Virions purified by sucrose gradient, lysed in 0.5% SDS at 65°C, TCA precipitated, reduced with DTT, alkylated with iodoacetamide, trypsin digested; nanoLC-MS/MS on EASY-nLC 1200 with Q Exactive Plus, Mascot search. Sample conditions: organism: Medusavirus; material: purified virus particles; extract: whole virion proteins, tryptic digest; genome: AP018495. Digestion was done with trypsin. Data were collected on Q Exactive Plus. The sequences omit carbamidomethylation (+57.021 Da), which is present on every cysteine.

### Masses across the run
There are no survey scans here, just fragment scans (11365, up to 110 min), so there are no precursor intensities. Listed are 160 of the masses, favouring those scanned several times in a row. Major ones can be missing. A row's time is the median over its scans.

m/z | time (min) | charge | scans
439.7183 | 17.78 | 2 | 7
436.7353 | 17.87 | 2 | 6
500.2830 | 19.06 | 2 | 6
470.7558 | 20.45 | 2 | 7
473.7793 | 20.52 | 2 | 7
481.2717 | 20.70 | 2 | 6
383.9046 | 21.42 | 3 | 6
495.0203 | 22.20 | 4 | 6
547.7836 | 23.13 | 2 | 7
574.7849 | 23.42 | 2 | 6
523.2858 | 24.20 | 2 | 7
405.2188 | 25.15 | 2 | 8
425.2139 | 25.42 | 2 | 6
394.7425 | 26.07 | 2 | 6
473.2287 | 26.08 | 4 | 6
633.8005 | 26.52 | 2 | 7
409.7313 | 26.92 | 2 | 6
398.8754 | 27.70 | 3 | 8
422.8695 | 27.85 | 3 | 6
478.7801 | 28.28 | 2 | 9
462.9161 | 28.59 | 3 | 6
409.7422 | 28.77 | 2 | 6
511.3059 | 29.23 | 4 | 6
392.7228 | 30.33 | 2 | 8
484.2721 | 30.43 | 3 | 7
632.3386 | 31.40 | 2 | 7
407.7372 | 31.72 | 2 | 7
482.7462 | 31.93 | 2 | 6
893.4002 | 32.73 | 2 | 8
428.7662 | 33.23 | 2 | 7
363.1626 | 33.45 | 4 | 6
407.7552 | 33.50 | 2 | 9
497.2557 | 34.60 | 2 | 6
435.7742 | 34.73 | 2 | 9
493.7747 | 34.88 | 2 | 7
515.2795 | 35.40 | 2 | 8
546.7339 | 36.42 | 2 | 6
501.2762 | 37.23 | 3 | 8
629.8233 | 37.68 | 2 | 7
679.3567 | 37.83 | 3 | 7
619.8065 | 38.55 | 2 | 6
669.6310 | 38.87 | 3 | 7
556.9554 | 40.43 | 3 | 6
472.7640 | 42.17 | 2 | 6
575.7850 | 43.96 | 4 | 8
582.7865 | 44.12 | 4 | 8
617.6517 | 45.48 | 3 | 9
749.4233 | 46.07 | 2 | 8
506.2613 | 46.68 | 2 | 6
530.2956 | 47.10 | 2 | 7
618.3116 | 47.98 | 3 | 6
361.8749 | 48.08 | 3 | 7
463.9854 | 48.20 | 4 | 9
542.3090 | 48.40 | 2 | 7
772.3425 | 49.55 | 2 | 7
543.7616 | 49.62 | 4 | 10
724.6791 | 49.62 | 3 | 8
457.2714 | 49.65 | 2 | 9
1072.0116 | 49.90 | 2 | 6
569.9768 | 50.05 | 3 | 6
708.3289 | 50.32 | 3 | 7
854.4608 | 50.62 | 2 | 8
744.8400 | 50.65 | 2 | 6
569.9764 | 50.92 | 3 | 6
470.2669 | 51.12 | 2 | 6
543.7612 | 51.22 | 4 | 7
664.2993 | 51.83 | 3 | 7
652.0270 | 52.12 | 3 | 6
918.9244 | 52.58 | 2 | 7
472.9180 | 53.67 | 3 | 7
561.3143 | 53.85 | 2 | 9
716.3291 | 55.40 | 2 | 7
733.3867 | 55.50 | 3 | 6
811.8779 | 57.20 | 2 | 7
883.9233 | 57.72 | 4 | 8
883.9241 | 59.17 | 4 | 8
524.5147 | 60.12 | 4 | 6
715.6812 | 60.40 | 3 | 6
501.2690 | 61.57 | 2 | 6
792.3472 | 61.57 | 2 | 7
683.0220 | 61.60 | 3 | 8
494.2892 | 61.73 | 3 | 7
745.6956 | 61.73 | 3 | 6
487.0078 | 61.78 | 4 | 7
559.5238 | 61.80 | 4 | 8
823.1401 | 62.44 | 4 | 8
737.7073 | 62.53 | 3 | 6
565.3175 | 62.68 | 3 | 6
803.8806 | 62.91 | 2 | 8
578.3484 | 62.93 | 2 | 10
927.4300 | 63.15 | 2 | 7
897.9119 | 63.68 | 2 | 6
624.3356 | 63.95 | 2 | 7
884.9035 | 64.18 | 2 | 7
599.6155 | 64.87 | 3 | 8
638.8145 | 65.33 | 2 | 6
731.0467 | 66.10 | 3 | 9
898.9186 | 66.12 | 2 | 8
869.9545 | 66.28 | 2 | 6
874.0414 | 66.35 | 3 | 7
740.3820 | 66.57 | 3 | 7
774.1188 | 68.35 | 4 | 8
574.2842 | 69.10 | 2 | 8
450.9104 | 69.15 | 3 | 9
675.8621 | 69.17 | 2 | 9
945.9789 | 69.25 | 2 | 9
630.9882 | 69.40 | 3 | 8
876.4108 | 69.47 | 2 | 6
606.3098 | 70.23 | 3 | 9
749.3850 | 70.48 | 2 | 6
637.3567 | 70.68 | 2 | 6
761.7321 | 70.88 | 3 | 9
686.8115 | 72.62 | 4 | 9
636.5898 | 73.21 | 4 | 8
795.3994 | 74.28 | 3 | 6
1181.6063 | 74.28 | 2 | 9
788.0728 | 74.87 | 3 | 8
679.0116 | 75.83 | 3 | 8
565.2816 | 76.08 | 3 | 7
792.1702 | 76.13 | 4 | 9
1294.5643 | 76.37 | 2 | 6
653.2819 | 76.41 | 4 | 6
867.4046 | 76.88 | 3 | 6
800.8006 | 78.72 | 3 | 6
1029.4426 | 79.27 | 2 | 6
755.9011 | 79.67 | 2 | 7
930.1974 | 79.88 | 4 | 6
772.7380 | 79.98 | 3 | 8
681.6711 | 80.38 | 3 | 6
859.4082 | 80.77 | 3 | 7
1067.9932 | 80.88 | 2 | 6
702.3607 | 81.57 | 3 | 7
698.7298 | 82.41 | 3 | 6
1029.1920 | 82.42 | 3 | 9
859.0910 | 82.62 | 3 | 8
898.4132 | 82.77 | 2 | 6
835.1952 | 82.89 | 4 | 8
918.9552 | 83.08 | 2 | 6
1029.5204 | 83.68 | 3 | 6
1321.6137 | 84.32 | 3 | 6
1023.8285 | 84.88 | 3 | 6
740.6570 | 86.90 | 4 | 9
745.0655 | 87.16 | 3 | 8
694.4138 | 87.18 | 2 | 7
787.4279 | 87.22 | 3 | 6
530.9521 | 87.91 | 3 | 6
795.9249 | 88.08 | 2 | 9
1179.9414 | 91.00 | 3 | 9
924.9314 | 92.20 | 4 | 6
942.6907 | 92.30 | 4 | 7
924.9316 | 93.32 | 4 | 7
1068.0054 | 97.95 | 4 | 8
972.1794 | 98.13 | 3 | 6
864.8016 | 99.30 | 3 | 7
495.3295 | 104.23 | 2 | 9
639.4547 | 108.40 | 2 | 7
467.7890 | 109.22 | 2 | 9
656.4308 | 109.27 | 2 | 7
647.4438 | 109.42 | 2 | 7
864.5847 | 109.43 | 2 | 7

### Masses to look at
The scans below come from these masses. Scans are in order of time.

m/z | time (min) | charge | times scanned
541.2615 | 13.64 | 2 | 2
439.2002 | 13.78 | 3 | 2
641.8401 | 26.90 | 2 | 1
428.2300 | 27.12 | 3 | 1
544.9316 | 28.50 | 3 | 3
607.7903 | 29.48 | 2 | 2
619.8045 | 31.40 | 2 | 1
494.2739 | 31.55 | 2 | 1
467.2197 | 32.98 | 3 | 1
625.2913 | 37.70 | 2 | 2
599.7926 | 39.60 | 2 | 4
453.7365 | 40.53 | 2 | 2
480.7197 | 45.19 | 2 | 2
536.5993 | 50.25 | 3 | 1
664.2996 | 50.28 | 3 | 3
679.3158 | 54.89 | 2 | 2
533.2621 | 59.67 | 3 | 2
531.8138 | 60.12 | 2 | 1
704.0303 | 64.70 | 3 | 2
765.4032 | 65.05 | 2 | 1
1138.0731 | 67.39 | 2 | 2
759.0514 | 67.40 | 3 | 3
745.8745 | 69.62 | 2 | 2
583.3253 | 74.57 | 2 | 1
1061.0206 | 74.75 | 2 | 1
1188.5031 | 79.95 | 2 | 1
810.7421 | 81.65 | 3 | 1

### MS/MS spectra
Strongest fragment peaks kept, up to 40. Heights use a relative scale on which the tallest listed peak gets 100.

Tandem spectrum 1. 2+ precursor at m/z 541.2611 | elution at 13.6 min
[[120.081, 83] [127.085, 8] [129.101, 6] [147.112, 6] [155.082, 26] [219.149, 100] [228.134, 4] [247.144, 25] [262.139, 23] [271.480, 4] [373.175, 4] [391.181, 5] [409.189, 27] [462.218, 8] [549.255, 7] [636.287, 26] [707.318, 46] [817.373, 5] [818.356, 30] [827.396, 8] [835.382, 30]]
Suggested sequence: FVQASSAEDK [near certain, 99%]
Peak labels: 147.112 y_1 +K; 262.139 y_2 +D; 391.181 y_3 +E; 462.218 y_4 +A; 549.255 y_5 +S; 636.287 y_6 +S; 707.318 y_7 +A; 835.382 y_8 +Q; 247.144 b_2 +FV; 129.101 y_1-H2O; 373.175 y_3-H2O; 817.373 y_8-H2O; 818.356 y_8-NH3; 409.189 y_8-H2O 2+; 219.149 a_2; 228.134 int VQ; 120.081 imm. F

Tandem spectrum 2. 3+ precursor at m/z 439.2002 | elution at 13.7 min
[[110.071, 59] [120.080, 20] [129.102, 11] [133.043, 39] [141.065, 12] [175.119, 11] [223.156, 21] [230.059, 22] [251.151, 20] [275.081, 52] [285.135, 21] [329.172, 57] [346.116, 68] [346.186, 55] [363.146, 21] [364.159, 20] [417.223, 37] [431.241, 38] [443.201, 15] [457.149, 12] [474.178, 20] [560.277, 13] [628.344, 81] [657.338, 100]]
Suggested sequence: CNAQANPEHFK [near certain, 99%]
Peak labels: 431.241 y_3 +HFK; 560.277 y_4 +E; 657.338 y_5 +P; 329.172 y_5 2+; 275.081 b_2 +CN; 346.116 b_3 +A; 474.178 b_4 +Q; 129.102 y_1-H2O; 457.149 b_4-NH3; 133.043 a_1; 285.135 int HF; 364.159 int PEH; 110.071 imm. H; 120.080 imm. F

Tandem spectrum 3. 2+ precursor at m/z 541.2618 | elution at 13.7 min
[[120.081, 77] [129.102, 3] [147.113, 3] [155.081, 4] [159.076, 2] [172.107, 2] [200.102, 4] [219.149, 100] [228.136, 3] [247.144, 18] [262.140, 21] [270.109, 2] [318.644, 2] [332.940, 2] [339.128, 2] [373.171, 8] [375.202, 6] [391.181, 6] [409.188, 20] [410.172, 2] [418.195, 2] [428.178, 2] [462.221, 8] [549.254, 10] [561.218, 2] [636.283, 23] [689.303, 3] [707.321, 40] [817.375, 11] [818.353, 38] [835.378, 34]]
The same precursor as scan 1 and at about the same time. Shared peaks include that scan's y_1, y_2, y_3, y_4, y_5, y_6, y_7 and y_8.
Suggested sequence: FVQASSAEDK [near certain, 99%]
Peak labels: 147.113 y_1 +K; 262.140 y_2 +D; 391.181 y_3 +E; 462.221 y_4 +A; 549.254 y_5 +S; 636.283 y_6 +S; 318.644 y_6 2+; 707.321 y_7 +A; 835.378 y_8 +Q; 418.195 y_8 2+; 247.144 b_2 +FV; 375.202 b_3 +Q; 129.102 y_1-H2O; 373.171 y_3-H2O; 689.303 y_7-H2O; 817.375 y_8-H2O; 818.353 y_8-NH3; 409.188 y_8-H2O 2+; 219.149 a_2; 159.076 int AS; 172.107 int QA-CO; 200.102 int QA; 228.136 int VQ; 120.081 imm. F

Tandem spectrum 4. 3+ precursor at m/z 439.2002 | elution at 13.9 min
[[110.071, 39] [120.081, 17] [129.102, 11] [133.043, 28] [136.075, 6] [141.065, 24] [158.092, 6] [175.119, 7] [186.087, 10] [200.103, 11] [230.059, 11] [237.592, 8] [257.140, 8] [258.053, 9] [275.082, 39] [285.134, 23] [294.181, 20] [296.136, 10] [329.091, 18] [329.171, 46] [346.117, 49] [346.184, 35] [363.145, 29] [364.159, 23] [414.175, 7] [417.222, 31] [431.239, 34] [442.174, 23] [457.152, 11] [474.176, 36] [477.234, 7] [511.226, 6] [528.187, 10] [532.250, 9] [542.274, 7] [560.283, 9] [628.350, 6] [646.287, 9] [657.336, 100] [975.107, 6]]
Same precursor as scan 2 and at about the same time. The peaks in common include that scan's b_2, b_3, b_4, y_3, y_4, y_5 and y_5 2+.
Suggested sequence: CNAQANPEHFK [near certain, 99%]
Peak labels: 294.181 y_2 +FK; 431.239 y_3 +H; 560.283 y_4 +E; 657.336 y_5 +P; 329.171 y_5 2+; 275.082 b_2 +CN; 346.117 b_3 +A; 474.176 b_4 +Q; 129.102 y_1-H2O; 542.274 y_4-H2O; 258.053 b_2-NH3; 329.091 b_3-NH3; 457.152 b_4-NH3; 528.187 b_5-NH3; 133.043 a_1; 158.092 int NA-CO; 186.087 int NA; 200.103 int AQ; 257.140 int HF-CO; 285.134 int HF; 364.159 int PEH; 414.175 int EHF; 511.226 int PEHF; 110.071 imm. H; 120.081 imm. F

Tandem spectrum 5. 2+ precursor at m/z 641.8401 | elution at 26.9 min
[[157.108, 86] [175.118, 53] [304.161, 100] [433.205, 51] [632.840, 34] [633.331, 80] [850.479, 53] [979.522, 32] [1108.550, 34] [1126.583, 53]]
Suggested sequence: RPPITIGDEER [very likely, 85%]
Peak labels: 175.118 y_1 +R; 304.161 y_2 +E; 433.205 y_3 +E; 1126.583 y_10; 850.479 b_8; 979.522 b_9 +E; 1108.550 b_10 +E; 157.108 y_1-H2O; 632.840 precursor-H2O 2+; 633.331 precursor-NH3 2+

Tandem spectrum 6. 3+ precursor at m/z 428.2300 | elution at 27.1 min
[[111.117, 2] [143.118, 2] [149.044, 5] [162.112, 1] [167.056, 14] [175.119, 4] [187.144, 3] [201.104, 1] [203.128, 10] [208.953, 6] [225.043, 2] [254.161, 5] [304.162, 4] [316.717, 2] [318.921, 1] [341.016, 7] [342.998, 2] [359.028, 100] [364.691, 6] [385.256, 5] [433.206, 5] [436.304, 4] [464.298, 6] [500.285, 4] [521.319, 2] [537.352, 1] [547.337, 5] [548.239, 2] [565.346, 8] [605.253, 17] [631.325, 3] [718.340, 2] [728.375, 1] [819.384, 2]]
Same neutral mass as scan 5, at another charge and at about the same time. The peaks in common include scan 5's y_1, y_2 and y_3.
Suggested sequence: RPPITIGDEER [near certain, 99%]
Peak labels: 175.119 y_1 +R; 304.162 y_2 +E; 433.206 y_3 +E; 548.239 y_4 +D; 605.253 y_5 +G; 718.340 y_6 +I; 819.384 y_7 +T; 254.161 b_2 +RP; 464.298 b_4 +PI; 565.346 b_5 +T; 547.337 b_5-H2O; 436.304 a_4; 537.352 a_5

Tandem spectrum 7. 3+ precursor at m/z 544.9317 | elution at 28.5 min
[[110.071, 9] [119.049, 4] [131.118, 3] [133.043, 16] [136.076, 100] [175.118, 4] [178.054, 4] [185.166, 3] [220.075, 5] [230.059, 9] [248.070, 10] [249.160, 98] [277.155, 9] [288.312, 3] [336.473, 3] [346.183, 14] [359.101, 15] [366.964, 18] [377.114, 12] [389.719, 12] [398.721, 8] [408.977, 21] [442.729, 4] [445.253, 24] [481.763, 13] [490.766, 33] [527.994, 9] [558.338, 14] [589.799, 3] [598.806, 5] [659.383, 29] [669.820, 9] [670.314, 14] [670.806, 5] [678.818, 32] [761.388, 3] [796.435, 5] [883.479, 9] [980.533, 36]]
Suggested sequence: YICSEPSHTIVGNR [near certain, 99%]
Peak labels: 175.118 y_1 +R; 346.183 y_3 +GN; 445.253 y_4 +V; 558.338 y_5 +I; 659.383 y_6 +T; 796.435 y_7 +H; 398.721 y_7 2+; 883.479 y_8 +S; 980.533 y_9 +P; 490.766 y_9 2+; 598.806 y_11 2+ +SE; 678.818 y_12 2+ +C; 277.155 b_2 +YI; 389.719 y_7-H2O 2+; 481.763 y_9-H2O 2+; 589.799 y_11-H2O 2+; 669.820 y_12-H2O 2+; 670.314 y_12-NH3 2+; 249.160 a_2; 220.075 int CS-CO; 230.059 int CS-H2O; 248.070 int CS; 359.101 int CSE-H2O; 377.114 int CSE; 110.071 imm. H; 133.043 imm. C(cam); 136.076 imm. Y

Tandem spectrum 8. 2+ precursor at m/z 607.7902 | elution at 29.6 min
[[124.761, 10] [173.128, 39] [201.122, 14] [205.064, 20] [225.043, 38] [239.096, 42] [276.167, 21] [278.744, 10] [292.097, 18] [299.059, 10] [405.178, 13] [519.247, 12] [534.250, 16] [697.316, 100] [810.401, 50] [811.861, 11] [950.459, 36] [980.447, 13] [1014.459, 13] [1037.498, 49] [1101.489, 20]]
Suggested sequence: ISGM[Oxidation]IYEETR [near certain, 99%]
Peak labels: 276.167 y_2 +TR; 534.250 y_4 +EE; 697.316 y_5 +Y; 810.401 y_6 +I; 1014.459 y_8 +GM[Oxidation]; 1101.489 y_9 +S; 201.122 b_2 +IS; 405.178 b_4 +GM[Oxidation]; 950.459 y_8-CH4SO; 173.128 a_2; 205.064 int GM[Oxidation]; 292.097 int SGM[Oxidation]

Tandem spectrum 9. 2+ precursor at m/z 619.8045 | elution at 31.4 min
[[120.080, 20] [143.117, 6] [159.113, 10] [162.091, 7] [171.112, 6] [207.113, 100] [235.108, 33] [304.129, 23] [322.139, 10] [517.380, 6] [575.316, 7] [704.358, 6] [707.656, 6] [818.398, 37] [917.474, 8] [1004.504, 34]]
Suggested sequence: SFSVNENSNLK [near certain, 99%]
Peak labels: 575.316 y_5; 704.358 y_6 +E; 818.398 y_7 +N; 917.474 y_8 +V; 1004.504 y_9 +S; 235.108 b_2 +SF; 322.139 b_3 +S; 304.129 b_3-H2O; 207.113 a_2; 120.080 imm. F

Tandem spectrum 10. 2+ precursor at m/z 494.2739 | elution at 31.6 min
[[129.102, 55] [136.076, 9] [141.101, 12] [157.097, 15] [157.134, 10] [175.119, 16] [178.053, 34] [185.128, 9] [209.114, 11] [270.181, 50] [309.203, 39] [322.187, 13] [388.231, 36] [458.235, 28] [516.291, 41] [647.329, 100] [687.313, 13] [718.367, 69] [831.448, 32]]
Suggested sequence: GVLAMQAAAR [near certain, 99%]
Peak labels: 175.119 y_1 +R; 388.231 y_4 +AAA; 516.291 y_5 +Q; 647.329 y_6 +M; 718.367 y_7 +A; 831.448 y_8 +L; 157.097 b_2 +GV; 270.181 b_3 +L; 129.102 a_2; 157.134 int LA-CO; 185.128 int LA

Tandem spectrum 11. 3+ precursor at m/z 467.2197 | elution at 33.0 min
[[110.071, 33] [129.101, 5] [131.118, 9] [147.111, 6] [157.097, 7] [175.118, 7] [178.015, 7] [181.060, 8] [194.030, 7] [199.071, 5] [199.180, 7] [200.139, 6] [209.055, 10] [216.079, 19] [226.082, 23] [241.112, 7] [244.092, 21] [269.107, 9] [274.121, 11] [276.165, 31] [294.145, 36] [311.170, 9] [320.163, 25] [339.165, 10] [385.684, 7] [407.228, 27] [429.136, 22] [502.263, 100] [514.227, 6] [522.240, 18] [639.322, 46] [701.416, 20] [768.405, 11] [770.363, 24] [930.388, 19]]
Suggested sequence: ENIICMHPETR [near certain, 99%]
Peak labels: 175.118 y_1 +R; 276.165 y_2 +T; 502.263 y_4 +PE; 639.322 y_5 +H; 320.163 y_5 2+; 770.363 y_6 +M; 385.684 y_6 2+; 930.388 y_7 +C; 522.240 y_8 2+ +I; 244.092 b_2 +EN; 226.082 b_2-H2O; 339.165 b_3-H2O; 241.112 int MH-CO; 269.107 int MH; 274.121 int IC; 429.136 int CMH; 110.071 imm. H

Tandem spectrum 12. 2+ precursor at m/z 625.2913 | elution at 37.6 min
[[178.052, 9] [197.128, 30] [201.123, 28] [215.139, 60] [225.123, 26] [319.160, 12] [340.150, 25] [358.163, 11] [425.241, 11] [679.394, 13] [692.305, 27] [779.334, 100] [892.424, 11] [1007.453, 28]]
Suggested sequence: ELDISGNAMGDK [very likely, 90%]
Peak labels: 319.160 y_3 +GDK; 692.305 y_7; 779.334 y_8 +S; 892.424 y_9 +I; 1007.453 y_10 +D; 358.163 b_3 +ELD; 225.123 b_2-H2O; 340.150 b_3-H2O; 215.139 a_2; 201.123 int IS

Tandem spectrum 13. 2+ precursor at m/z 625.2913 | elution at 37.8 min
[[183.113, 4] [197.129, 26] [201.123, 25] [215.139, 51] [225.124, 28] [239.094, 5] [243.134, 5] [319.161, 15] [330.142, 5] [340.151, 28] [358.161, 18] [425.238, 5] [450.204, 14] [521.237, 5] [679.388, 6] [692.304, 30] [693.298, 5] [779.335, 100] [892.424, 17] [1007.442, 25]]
Same precursor as scan 12 and at about the same time. Recurring here: scan 12's b_3, y_3, y_7, y_8, y_9 and y_10.
Suggested sequence: ELDISGNAMGDK [near certain, 99%]
Peak labels: 319.161 y_3 +GDK; 450.204 y_4 +M; 521.237 y_5 +A; 692.304 y_7 +GN; 779.335 y_8 +S; 892.424 y_9 +I; 1007.442 y_10 +D; 243.134 b_2 +EL; 358.161 b_3 +D; 225.124 b_2-H2O; 340.151 b_3-H2O; 215.139 a_2; 183.113 int IS-H2O; 201.123 int IS; 330.142 int SGNA

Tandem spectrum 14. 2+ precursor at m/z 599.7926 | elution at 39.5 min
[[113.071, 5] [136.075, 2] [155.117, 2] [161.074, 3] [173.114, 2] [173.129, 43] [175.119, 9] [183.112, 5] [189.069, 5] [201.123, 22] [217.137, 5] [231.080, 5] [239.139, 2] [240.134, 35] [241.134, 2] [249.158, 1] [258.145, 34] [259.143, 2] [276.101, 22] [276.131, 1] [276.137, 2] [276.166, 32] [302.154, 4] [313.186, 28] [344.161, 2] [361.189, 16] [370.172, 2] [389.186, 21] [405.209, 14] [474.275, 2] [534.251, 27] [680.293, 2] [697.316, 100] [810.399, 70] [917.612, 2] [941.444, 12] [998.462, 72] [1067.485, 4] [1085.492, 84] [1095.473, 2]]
Compared with scan 8, the neutral mass is about 16.00 Da lighter. Shared peaks include that scan's b_2, y_2, y_4, y_5 and y_6. Moved by the same mass: scan 8's b_4 to 389.186, y_8 to 998.462, y_9 to 1085.492.
Suggested sequence: ISGMIYEETR [near certain, 99%]
Peak labels: 175.119 y_1 +R; 276.166 y_2 +T; 405.209 y_3 +E; 534.251 y_4 +E; 697.316 y_5 +Y; 810.399 y_6 +I; 941.444 y_7 +M; 998.462 y_8 +G; 1085.492 y_9 +S; 201.123 b_2 +IS; 258.145 b_3 +G; 389.186 b_4 +M; 259.143 y_2-NH3; 680.293 y_5-NH3; 1067.485 y_9-H2O; 183.112 b_2-H2O; 240.134 b_3-H2O; 173.129 a_2; 361.189 a_4; 161.074 int GM-CO; 189.069 int GM; 276.101 int SGM; 302.154 int GMI; 136.075 imm. Y

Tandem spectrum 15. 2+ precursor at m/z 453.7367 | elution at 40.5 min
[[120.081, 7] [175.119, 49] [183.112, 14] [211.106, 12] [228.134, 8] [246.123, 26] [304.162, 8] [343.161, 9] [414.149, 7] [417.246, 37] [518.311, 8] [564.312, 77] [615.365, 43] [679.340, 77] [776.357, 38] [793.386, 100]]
Suggested sequence: INDFLER [near certain, 99%]
Peak labels: 175.119 y_1 +R; 304.162 y_2 +E; 417.246 y_3 +L; 564.312 y_4 +F; 679.340 y_5 +D; 793.386 y_6 +N; 228.134 b_2 +IN; 343.161 b_3 +D; 776.357 y_6-NH3; 211.106 b_2-NH3; 120.081 imm. F

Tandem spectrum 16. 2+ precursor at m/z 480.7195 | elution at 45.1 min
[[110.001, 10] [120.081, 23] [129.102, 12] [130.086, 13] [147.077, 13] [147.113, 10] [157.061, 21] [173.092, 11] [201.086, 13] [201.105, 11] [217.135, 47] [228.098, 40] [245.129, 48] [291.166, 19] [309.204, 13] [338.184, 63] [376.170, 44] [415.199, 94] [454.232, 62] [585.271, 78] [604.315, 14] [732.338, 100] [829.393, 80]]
Suggested sequence: MPFMYGSK [near certain, 99%]
Peak labels: 147.113 y_1 +K; 291.166 y_3 +GS; 454.232 y_4 +Y; 585.271 y_5 +M; 732.338 y_6 +F; 829.393 y_7 +P; 415.199 y_7 2+; 376.170 b_3 +MPF; 129.102 y_1-H2O; 130.086 y_1-NH3; 201.105 a_2; 217.135 int PF-CO; 245.129 int PF; 120.081 imm. F

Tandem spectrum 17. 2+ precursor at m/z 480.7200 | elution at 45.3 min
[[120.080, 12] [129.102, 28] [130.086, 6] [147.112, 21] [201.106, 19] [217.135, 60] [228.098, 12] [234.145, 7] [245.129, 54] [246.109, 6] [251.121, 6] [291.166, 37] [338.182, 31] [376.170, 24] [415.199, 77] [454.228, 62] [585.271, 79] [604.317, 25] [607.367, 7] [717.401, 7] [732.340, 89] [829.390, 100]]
Same precursor as scan 16 and at about the same time. Recurring here: scan 16's b_3, y_1, y_3, y_4, y_5, y_6, y_7 and y_7 2+.
Suggested sequence: MPFMYGSK [near certain, 99%]
Peak labels: 147.112 y_1 +K; 234.145 y_2 +S; 291.166 y_3 +G; 454.228 y_4 +Y; 585.271 y_5 +M; 732.340 y_6 +F; 829.390 y_7 +P; 415.199 y_7 2+; 376.170 b_3 +MPF; 129.102 y_1-H2O; 130.086 y_1-NH3; 201.106 a_2; 217.135 int PF-CO; 245.129 int PF; 120.080 imm. F

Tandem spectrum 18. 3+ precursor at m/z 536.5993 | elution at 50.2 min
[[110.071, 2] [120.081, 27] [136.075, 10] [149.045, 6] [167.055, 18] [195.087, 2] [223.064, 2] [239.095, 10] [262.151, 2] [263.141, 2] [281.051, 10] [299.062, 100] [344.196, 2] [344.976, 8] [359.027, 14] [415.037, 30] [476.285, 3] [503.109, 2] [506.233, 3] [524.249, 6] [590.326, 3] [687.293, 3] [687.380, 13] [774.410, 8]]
Suggested sequence: HGTLDYFSPNTISR [near certain, 99%]
Peak labels: 262.151 y_2 +SR; 476.285 y_4 +TI; 590.326 y_5 +N; 687.380 y_6 +P; 344.196 y_6 2+; 774.410 y_7 +S; 195.087 b_2 +HG; 524.249 b_5 +TLD; 506.233 b_5-H2O; 110.071 imm. H; 120.081 imm. F; 136.075 imm. Y

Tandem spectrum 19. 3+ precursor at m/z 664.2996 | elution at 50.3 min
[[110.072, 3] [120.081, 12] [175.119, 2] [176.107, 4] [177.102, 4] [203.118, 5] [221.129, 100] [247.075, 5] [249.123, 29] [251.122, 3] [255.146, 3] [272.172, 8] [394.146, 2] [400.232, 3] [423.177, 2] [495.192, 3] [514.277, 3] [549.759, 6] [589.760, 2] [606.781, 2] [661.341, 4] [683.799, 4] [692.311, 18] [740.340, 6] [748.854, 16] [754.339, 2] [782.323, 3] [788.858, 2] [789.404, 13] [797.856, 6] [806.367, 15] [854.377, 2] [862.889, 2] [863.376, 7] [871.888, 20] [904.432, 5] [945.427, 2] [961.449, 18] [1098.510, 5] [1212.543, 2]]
Suggested sequence: unknown

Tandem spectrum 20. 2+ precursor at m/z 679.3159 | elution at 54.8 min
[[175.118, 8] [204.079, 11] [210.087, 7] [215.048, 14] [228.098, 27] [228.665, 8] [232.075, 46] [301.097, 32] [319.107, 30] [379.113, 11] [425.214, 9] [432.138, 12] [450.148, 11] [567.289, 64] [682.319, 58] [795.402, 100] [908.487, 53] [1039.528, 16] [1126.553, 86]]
Suggested sequence: ACSMILDAASYR [near certain, 99%]
Peak labels: 175.118 y_1 +R; 425.214 y_3 +SY; 567.289 y_5 +AA; 682.319 y_6 +D; 795.402 y_7 +L; 908.487 y_8 +I; 1039.528 y_9 +M; 1126.553 y_10 +S; 232.075 b_2 +AC; 319.107 b_3 +S; 450.148 b_4 +M; 301.097 b_3-H2O; 432.138 b_4-H2O; 204.079 a_2; 379.113 int CSM

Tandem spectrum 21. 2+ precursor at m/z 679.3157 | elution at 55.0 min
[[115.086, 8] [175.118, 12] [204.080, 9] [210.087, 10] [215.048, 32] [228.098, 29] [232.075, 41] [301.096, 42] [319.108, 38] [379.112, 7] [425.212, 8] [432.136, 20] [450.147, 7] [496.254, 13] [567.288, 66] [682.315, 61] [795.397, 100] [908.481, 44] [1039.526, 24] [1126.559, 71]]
The same precursor as scan 20 and at about the same time. Shared peaks include scan 20's y_1, y_3, y_5, y_6, y_7, y_8, y_9 and y_10.
Suggested sequence: ACSMILDAASYR [near certain, 99%]
Peak labels: 175.118 y_1 +R; 425.212 y_3 +SY; 496.254 y_4 +A; 567.288 y_5 +A; 682.315 y_6 +D; 795.397 y_7 +L; 908.481 y_8 +I; 1039.526 y_9 +M; 1126.559 y_10 +S; 232.075 b_2 +AC; 319.108 b_3 +S; 450.147 b_4 +M; 301.096 b_3-H2O; 432.136 b_4-H2O; 204.080 a_2; 379.112 int CSM

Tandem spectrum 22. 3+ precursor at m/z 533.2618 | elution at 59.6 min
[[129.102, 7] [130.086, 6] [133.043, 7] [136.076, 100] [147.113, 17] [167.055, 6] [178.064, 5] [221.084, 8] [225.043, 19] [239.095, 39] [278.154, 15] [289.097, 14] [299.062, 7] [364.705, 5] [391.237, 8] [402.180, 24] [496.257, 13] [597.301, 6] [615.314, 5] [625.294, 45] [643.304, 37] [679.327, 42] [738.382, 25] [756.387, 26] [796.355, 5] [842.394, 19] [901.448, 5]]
Suggested sequence: ELRDELYCQLMK [near certain, 98%]
Peak labels: 147.113 y_1 +K; 278.154 y_2 +M; 391.237 y_3 +L; 679.327 y_5 +CQ; 842.394 y_6 +Y; 643.304 b_5; 756.387 b_6 +L; 129.102 y_1-H2O; 130.086 y_1-NH3; 625.294 b_5-H2O; 738.382 b_6-H2O; 901.448 b_7-H2O; 289.097 int CQ; 402.180 int CQL; 133.043 imm. C(cam); 136.076 imm. Y

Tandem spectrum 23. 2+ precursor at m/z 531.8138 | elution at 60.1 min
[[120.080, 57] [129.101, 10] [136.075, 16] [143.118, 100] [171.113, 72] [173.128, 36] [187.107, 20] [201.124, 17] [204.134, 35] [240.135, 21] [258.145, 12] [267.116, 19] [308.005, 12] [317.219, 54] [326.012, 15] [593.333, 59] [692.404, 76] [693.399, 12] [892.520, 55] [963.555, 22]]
Suggested sequence: VASIVFEIGK [near certain, 99%]
Peak labels: 204.134 y_2 +GK; 317.219 y_3 +I; 593.333 y_5 +FE; 692.404 y_6 +V; 892.520 y_8 +SI; 963.555 y_9 +A; 171.113 b_2 +VA; 258.145 b_3 +S; 129.101 y_1-H2O; 187.107 y_2-NH3; 240.135 b_3-H2O; 143.118 a_2; 173.128 int SI-CO; 201.124 int SI; 120.080 imm. F

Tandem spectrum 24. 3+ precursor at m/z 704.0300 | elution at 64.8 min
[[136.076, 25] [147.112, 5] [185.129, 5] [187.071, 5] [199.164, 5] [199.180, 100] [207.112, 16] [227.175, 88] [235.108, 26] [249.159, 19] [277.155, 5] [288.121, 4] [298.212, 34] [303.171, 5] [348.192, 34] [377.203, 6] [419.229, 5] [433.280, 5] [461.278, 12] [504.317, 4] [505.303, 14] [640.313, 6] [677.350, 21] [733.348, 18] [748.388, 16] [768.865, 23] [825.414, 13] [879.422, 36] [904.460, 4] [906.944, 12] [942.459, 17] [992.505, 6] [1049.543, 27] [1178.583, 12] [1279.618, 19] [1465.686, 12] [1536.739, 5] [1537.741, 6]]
Suggested sequence: ILAYLAGETEGIMAGDKTEK [near certain, 99%]
Peak labels: 147.112 y_1 +K; 377.203 y_3 +TE; 505.303 y_4 +K; 677.350 y_6 +GD; 748.388 y_7 +A; 879.422 y_8 +M; 992.505 y_9 +I; 1049.543 y_10 +G; 1178.583 y_11 +E; 1279.618 y_12 +T; 640.313 y_12 2+; 1465.686 y_14 +GE; 733.348 y_14 2+; 1536.739 y_15 +A; 768.865 y_15 2+; 825.414 y_16 2+ +L; 906.944 y_17 2+ +Y; 942.459 y_18 2+ +A; 227.175 b_2 +IL; 298.212 b_3 +A; 461.278 b_4 +Y; 199.180 a_2; 433.280 a_4; 185.129 int LA; 187.071 int GE; 207.112 int AY-CO; 235.108 int AY; 249.159 int YL-CO; 277.155 int YL; 288.121 int GET; 348.192 int LAY; 419.229 int AYLA; 136.076 imm. Y; 1537.741 y_15 iso1

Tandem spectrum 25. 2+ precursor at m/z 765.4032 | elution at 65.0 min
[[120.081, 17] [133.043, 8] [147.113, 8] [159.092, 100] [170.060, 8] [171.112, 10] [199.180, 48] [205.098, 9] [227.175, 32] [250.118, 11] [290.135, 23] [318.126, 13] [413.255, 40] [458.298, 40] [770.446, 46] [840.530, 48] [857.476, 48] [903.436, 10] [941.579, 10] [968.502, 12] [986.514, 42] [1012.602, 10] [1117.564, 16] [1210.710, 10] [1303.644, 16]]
Suggested sequence: LIWMESPTNPTLK [very likely, 95%]
Peak labels: 147.113 y_1 +K; 458.298 y_4 +PTL; 770.446 y_7 +PTN; 857.476 y_8 +S; 986.514 y_9 +E; 1117.564 y_10 +M; 1303.644 y_11 +W; 227.175 b_2 +LI; 413.255 b_3 +W; 968.502 y_9-H2O; 199.180 a_2; 290.135 int WM-CO; 318.126 int WM; 159.092 imm. W

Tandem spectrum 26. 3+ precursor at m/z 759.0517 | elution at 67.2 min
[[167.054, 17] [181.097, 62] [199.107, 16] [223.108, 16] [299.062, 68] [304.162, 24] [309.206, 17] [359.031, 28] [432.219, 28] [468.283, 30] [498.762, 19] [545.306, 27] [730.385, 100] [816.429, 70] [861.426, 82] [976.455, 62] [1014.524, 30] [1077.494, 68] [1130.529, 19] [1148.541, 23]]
Suggested sequence: IPSAVGYQPTLATDMGQLQER [near certain, 99%]
Peak labels: 304.162 y_2 +ER; 432.219 y_3 +Q; 545.306 y_4 +L; 730.385 y_6 +GQ; 861.426 y_7 +M; 976.455 y_8 +D; 1077.494 y_9 +T; 1148.541 y_10 +A; 468.283 b_5; 816.429 b_8 +GYQ; 1014.524 b_10 +PT; 1130.529 y_10-H2O; 181.097 int PT-H2O; 199.107 int PT

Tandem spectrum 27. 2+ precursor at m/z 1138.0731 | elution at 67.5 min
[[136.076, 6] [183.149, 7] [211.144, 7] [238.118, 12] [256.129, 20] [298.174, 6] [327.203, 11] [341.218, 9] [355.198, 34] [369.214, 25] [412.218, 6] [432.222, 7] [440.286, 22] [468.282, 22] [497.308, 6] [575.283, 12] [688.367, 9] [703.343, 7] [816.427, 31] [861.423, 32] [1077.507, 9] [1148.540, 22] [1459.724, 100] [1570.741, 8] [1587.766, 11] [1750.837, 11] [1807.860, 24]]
The same neutral mass as scan 26, at another charge and at about the same time. Recurring here: scan 26's b_5, b_8, y_3, y_7, y_9 and y_10.
Suggested sequence: IPSAVGYQPTLATDMGQLQER [near certain, 99%]
Peak labels: 432.222 y_3 +QER; 861.423 y_7; 1077.507 y_9 +TD; 1148.540 y_10 +A; 1459.724 y_13 +PTL; 1587.766 y_14 +Q; 1750.837 y_15 +Y; 1807.860 y_16 +G; 211.144 b_2 +IP; 298.174 b_3 +S; 369.214 b_4 +A; 468.282 b_5 +V; 688.367 b_7 +GY; 816.427 b_8 +Q; 1570.741 y_14-NH3; 183.149 a_2; 341.218 a_4; 440.286 a_5; 238.118 int PSA-H2O; 256.129 int PSA; 355.198 int PSAV; 412.218 int PSAVG; 575.283 int PSAVGY; 136.076 imm. Y

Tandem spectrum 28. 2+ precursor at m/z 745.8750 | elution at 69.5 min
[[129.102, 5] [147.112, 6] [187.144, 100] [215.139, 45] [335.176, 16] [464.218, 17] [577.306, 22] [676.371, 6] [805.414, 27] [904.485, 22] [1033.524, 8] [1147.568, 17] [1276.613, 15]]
Suggested sequence: TLENEVEVIEGMK [near certain, 99%]
Peak labels: 147.112 y_1 +K; 335.176 y_3 +GM; 464.218 y_4 +E; 577.306 y_5 +I; 676.371 y_6 +V; 805.414 y_7 +E; 904.485 y_8 +V; 1033.524 y_9 +E; 1147.568 y_10 +N; 1276.613 y_11 +E; 215.139 b_2 +TL; 129.102 y_1-H2O; 187.144 a_2

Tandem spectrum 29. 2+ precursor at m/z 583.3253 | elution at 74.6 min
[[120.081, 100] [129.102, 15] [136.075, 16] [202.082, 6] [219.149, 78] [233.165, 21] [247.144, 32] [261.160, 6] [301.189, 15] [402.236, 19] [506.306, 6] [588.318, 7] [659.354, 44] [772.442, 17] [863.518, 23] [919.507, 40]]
Suggested sequence: FVFIAWTGPK [near certain, 99%]
Peak labels: 301.189 y_3 +GPK; 402.236 y_4 +T; 588.318 y_5 +W; 659.354 y_6 +A; 772.442 y_7 +I; 919.507 y_8 +F; 247.144 b_2 +FV; 129.102 y_1-H2O; 219.149 a_2; 233.165 int FI-CO; 261.160 int FI; 120.081 imm. F

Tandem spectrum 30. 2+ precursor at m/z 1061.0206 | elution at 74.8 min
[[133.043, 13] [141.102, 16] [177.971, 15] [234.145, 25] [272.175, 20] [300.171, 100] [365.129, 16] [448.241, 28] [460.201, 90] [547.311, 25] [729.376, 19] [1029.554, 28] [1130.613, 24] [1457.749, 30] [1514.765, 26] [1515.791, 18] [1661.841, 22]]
Suggested sequence: IWCFGPETTGPNTLVDVSK [near certain, 99%]
Peak labels: 234.145 y_2 +SK; 448.241 y_4 +DV; 547.311 y_5 +V; 1029.554 y_10; 1130.613 y_11 +T; 1457.749 y_14 +PET; 729.376 y_14 2+; 1514.765 y_15 +G; 1661.841 y_16 +F; 300.171 b_2 +IW; 460.201 b_3 +C; 272.175 a_2; 365.129 int CFG; 133.043 imm. C(cam)

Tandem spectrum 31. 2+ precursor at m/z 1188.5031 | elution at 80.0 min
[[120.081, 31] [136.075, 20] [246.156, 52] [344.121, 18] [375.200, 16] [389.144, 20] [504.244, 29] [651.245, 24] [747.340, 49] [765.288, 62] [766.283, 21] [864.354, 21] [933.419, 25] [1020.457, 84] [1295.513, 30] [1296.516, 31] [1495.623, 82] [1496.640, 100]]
Suggested sequence: QYDFNNVSLCDSWGWEEAR [very likely, 90%]
Peak labels: 246.156 y_2 +AR; 375.200 y_3 +E; 504.244 y_4 +E; 747.340 y_6 +GW; 933.419 y_7 +W; 1020.457 y_8 +S; 1295.513 y_10 +CD; 1495.623 y_12 +SL; 389.144 b_3-H2O; 651.245 b_5-NH3; 765.288 b_6-NH3; 864.354 b_7-NH3; 120.081 imm. F; 136.075 imm. Y; 1296.516 y_10 iso1

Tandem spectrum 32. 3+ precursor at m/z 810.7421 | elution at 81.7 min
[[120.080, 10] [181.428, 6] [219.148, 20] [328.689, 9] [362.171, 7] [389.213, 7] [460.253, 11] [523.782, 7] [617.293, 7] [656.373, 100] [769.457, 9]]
Suggested sequence: VFDFCSHILNVEEALPVAGNAK [very likely, 90%]
Peak labels: 389.213 y_4; 460.253 y_5 +A; 656.373 y_7 +PV; 328.689 y_7 2+; 769.457 y_8 +L; 362.171 b_3 +VFD; 617.293 b_10 2+; 219.148 a_2; 120.080 imm. F

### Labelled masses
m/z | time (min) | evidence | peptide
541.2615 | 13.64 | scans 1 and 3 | FVQASSAEDK
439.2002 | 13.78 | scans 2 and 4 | CNAQANPEHFK
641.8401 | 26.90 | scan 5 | RPPITIGDEER
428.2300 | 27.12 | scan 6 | RPPITIGDEER
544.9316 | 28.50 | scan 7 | YICSEPSHTIVGNR
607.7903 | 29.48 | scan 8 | ISGM[Oxidation]IYEETR
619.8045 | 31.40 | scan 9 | SFSVNENSNLK
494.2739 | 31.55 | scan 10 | GVLAMQAAAR
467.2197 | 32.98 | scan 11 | ENIICMHPETR
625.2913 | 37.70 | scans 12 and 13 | ELDISGNAMGDK
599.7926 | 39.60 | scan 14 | ISGMIYEETR
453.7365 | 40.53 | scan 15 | INDFLER
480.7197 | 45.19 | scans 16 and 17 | MPFMYGSK
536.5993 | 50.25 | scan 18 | HGTLDYFSPNTISR
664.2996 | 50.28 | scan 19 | unassigned
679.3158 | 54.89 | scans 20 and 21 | ACSMILDAASYR
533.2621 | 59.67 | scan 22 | ELRDELYCQLMK
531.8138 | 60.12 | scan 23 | VASIVFEIGK
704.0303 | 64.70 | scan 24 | ILAYLAGETEGIMAGDKTEK
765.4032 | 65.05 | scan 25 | LIWMESPTNPTLK
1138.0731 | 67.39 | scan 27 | IPSAVGYQPTLATDMGQLQER
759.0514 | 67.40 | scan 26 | IPSAVGYQPTLATDMGQLQER
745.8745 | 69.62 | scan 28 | TLENEVEVIEGMK
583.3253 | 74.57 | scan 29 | FVFIAWTGPK
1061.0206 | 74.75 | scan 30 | IWCFGPETTGPNTLVDVSK
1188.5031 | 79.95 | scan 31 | QYDFNNVSLCDSWGWEEAR
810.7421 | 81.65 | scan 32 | VFDFCSHILNVEEALPVAGNAK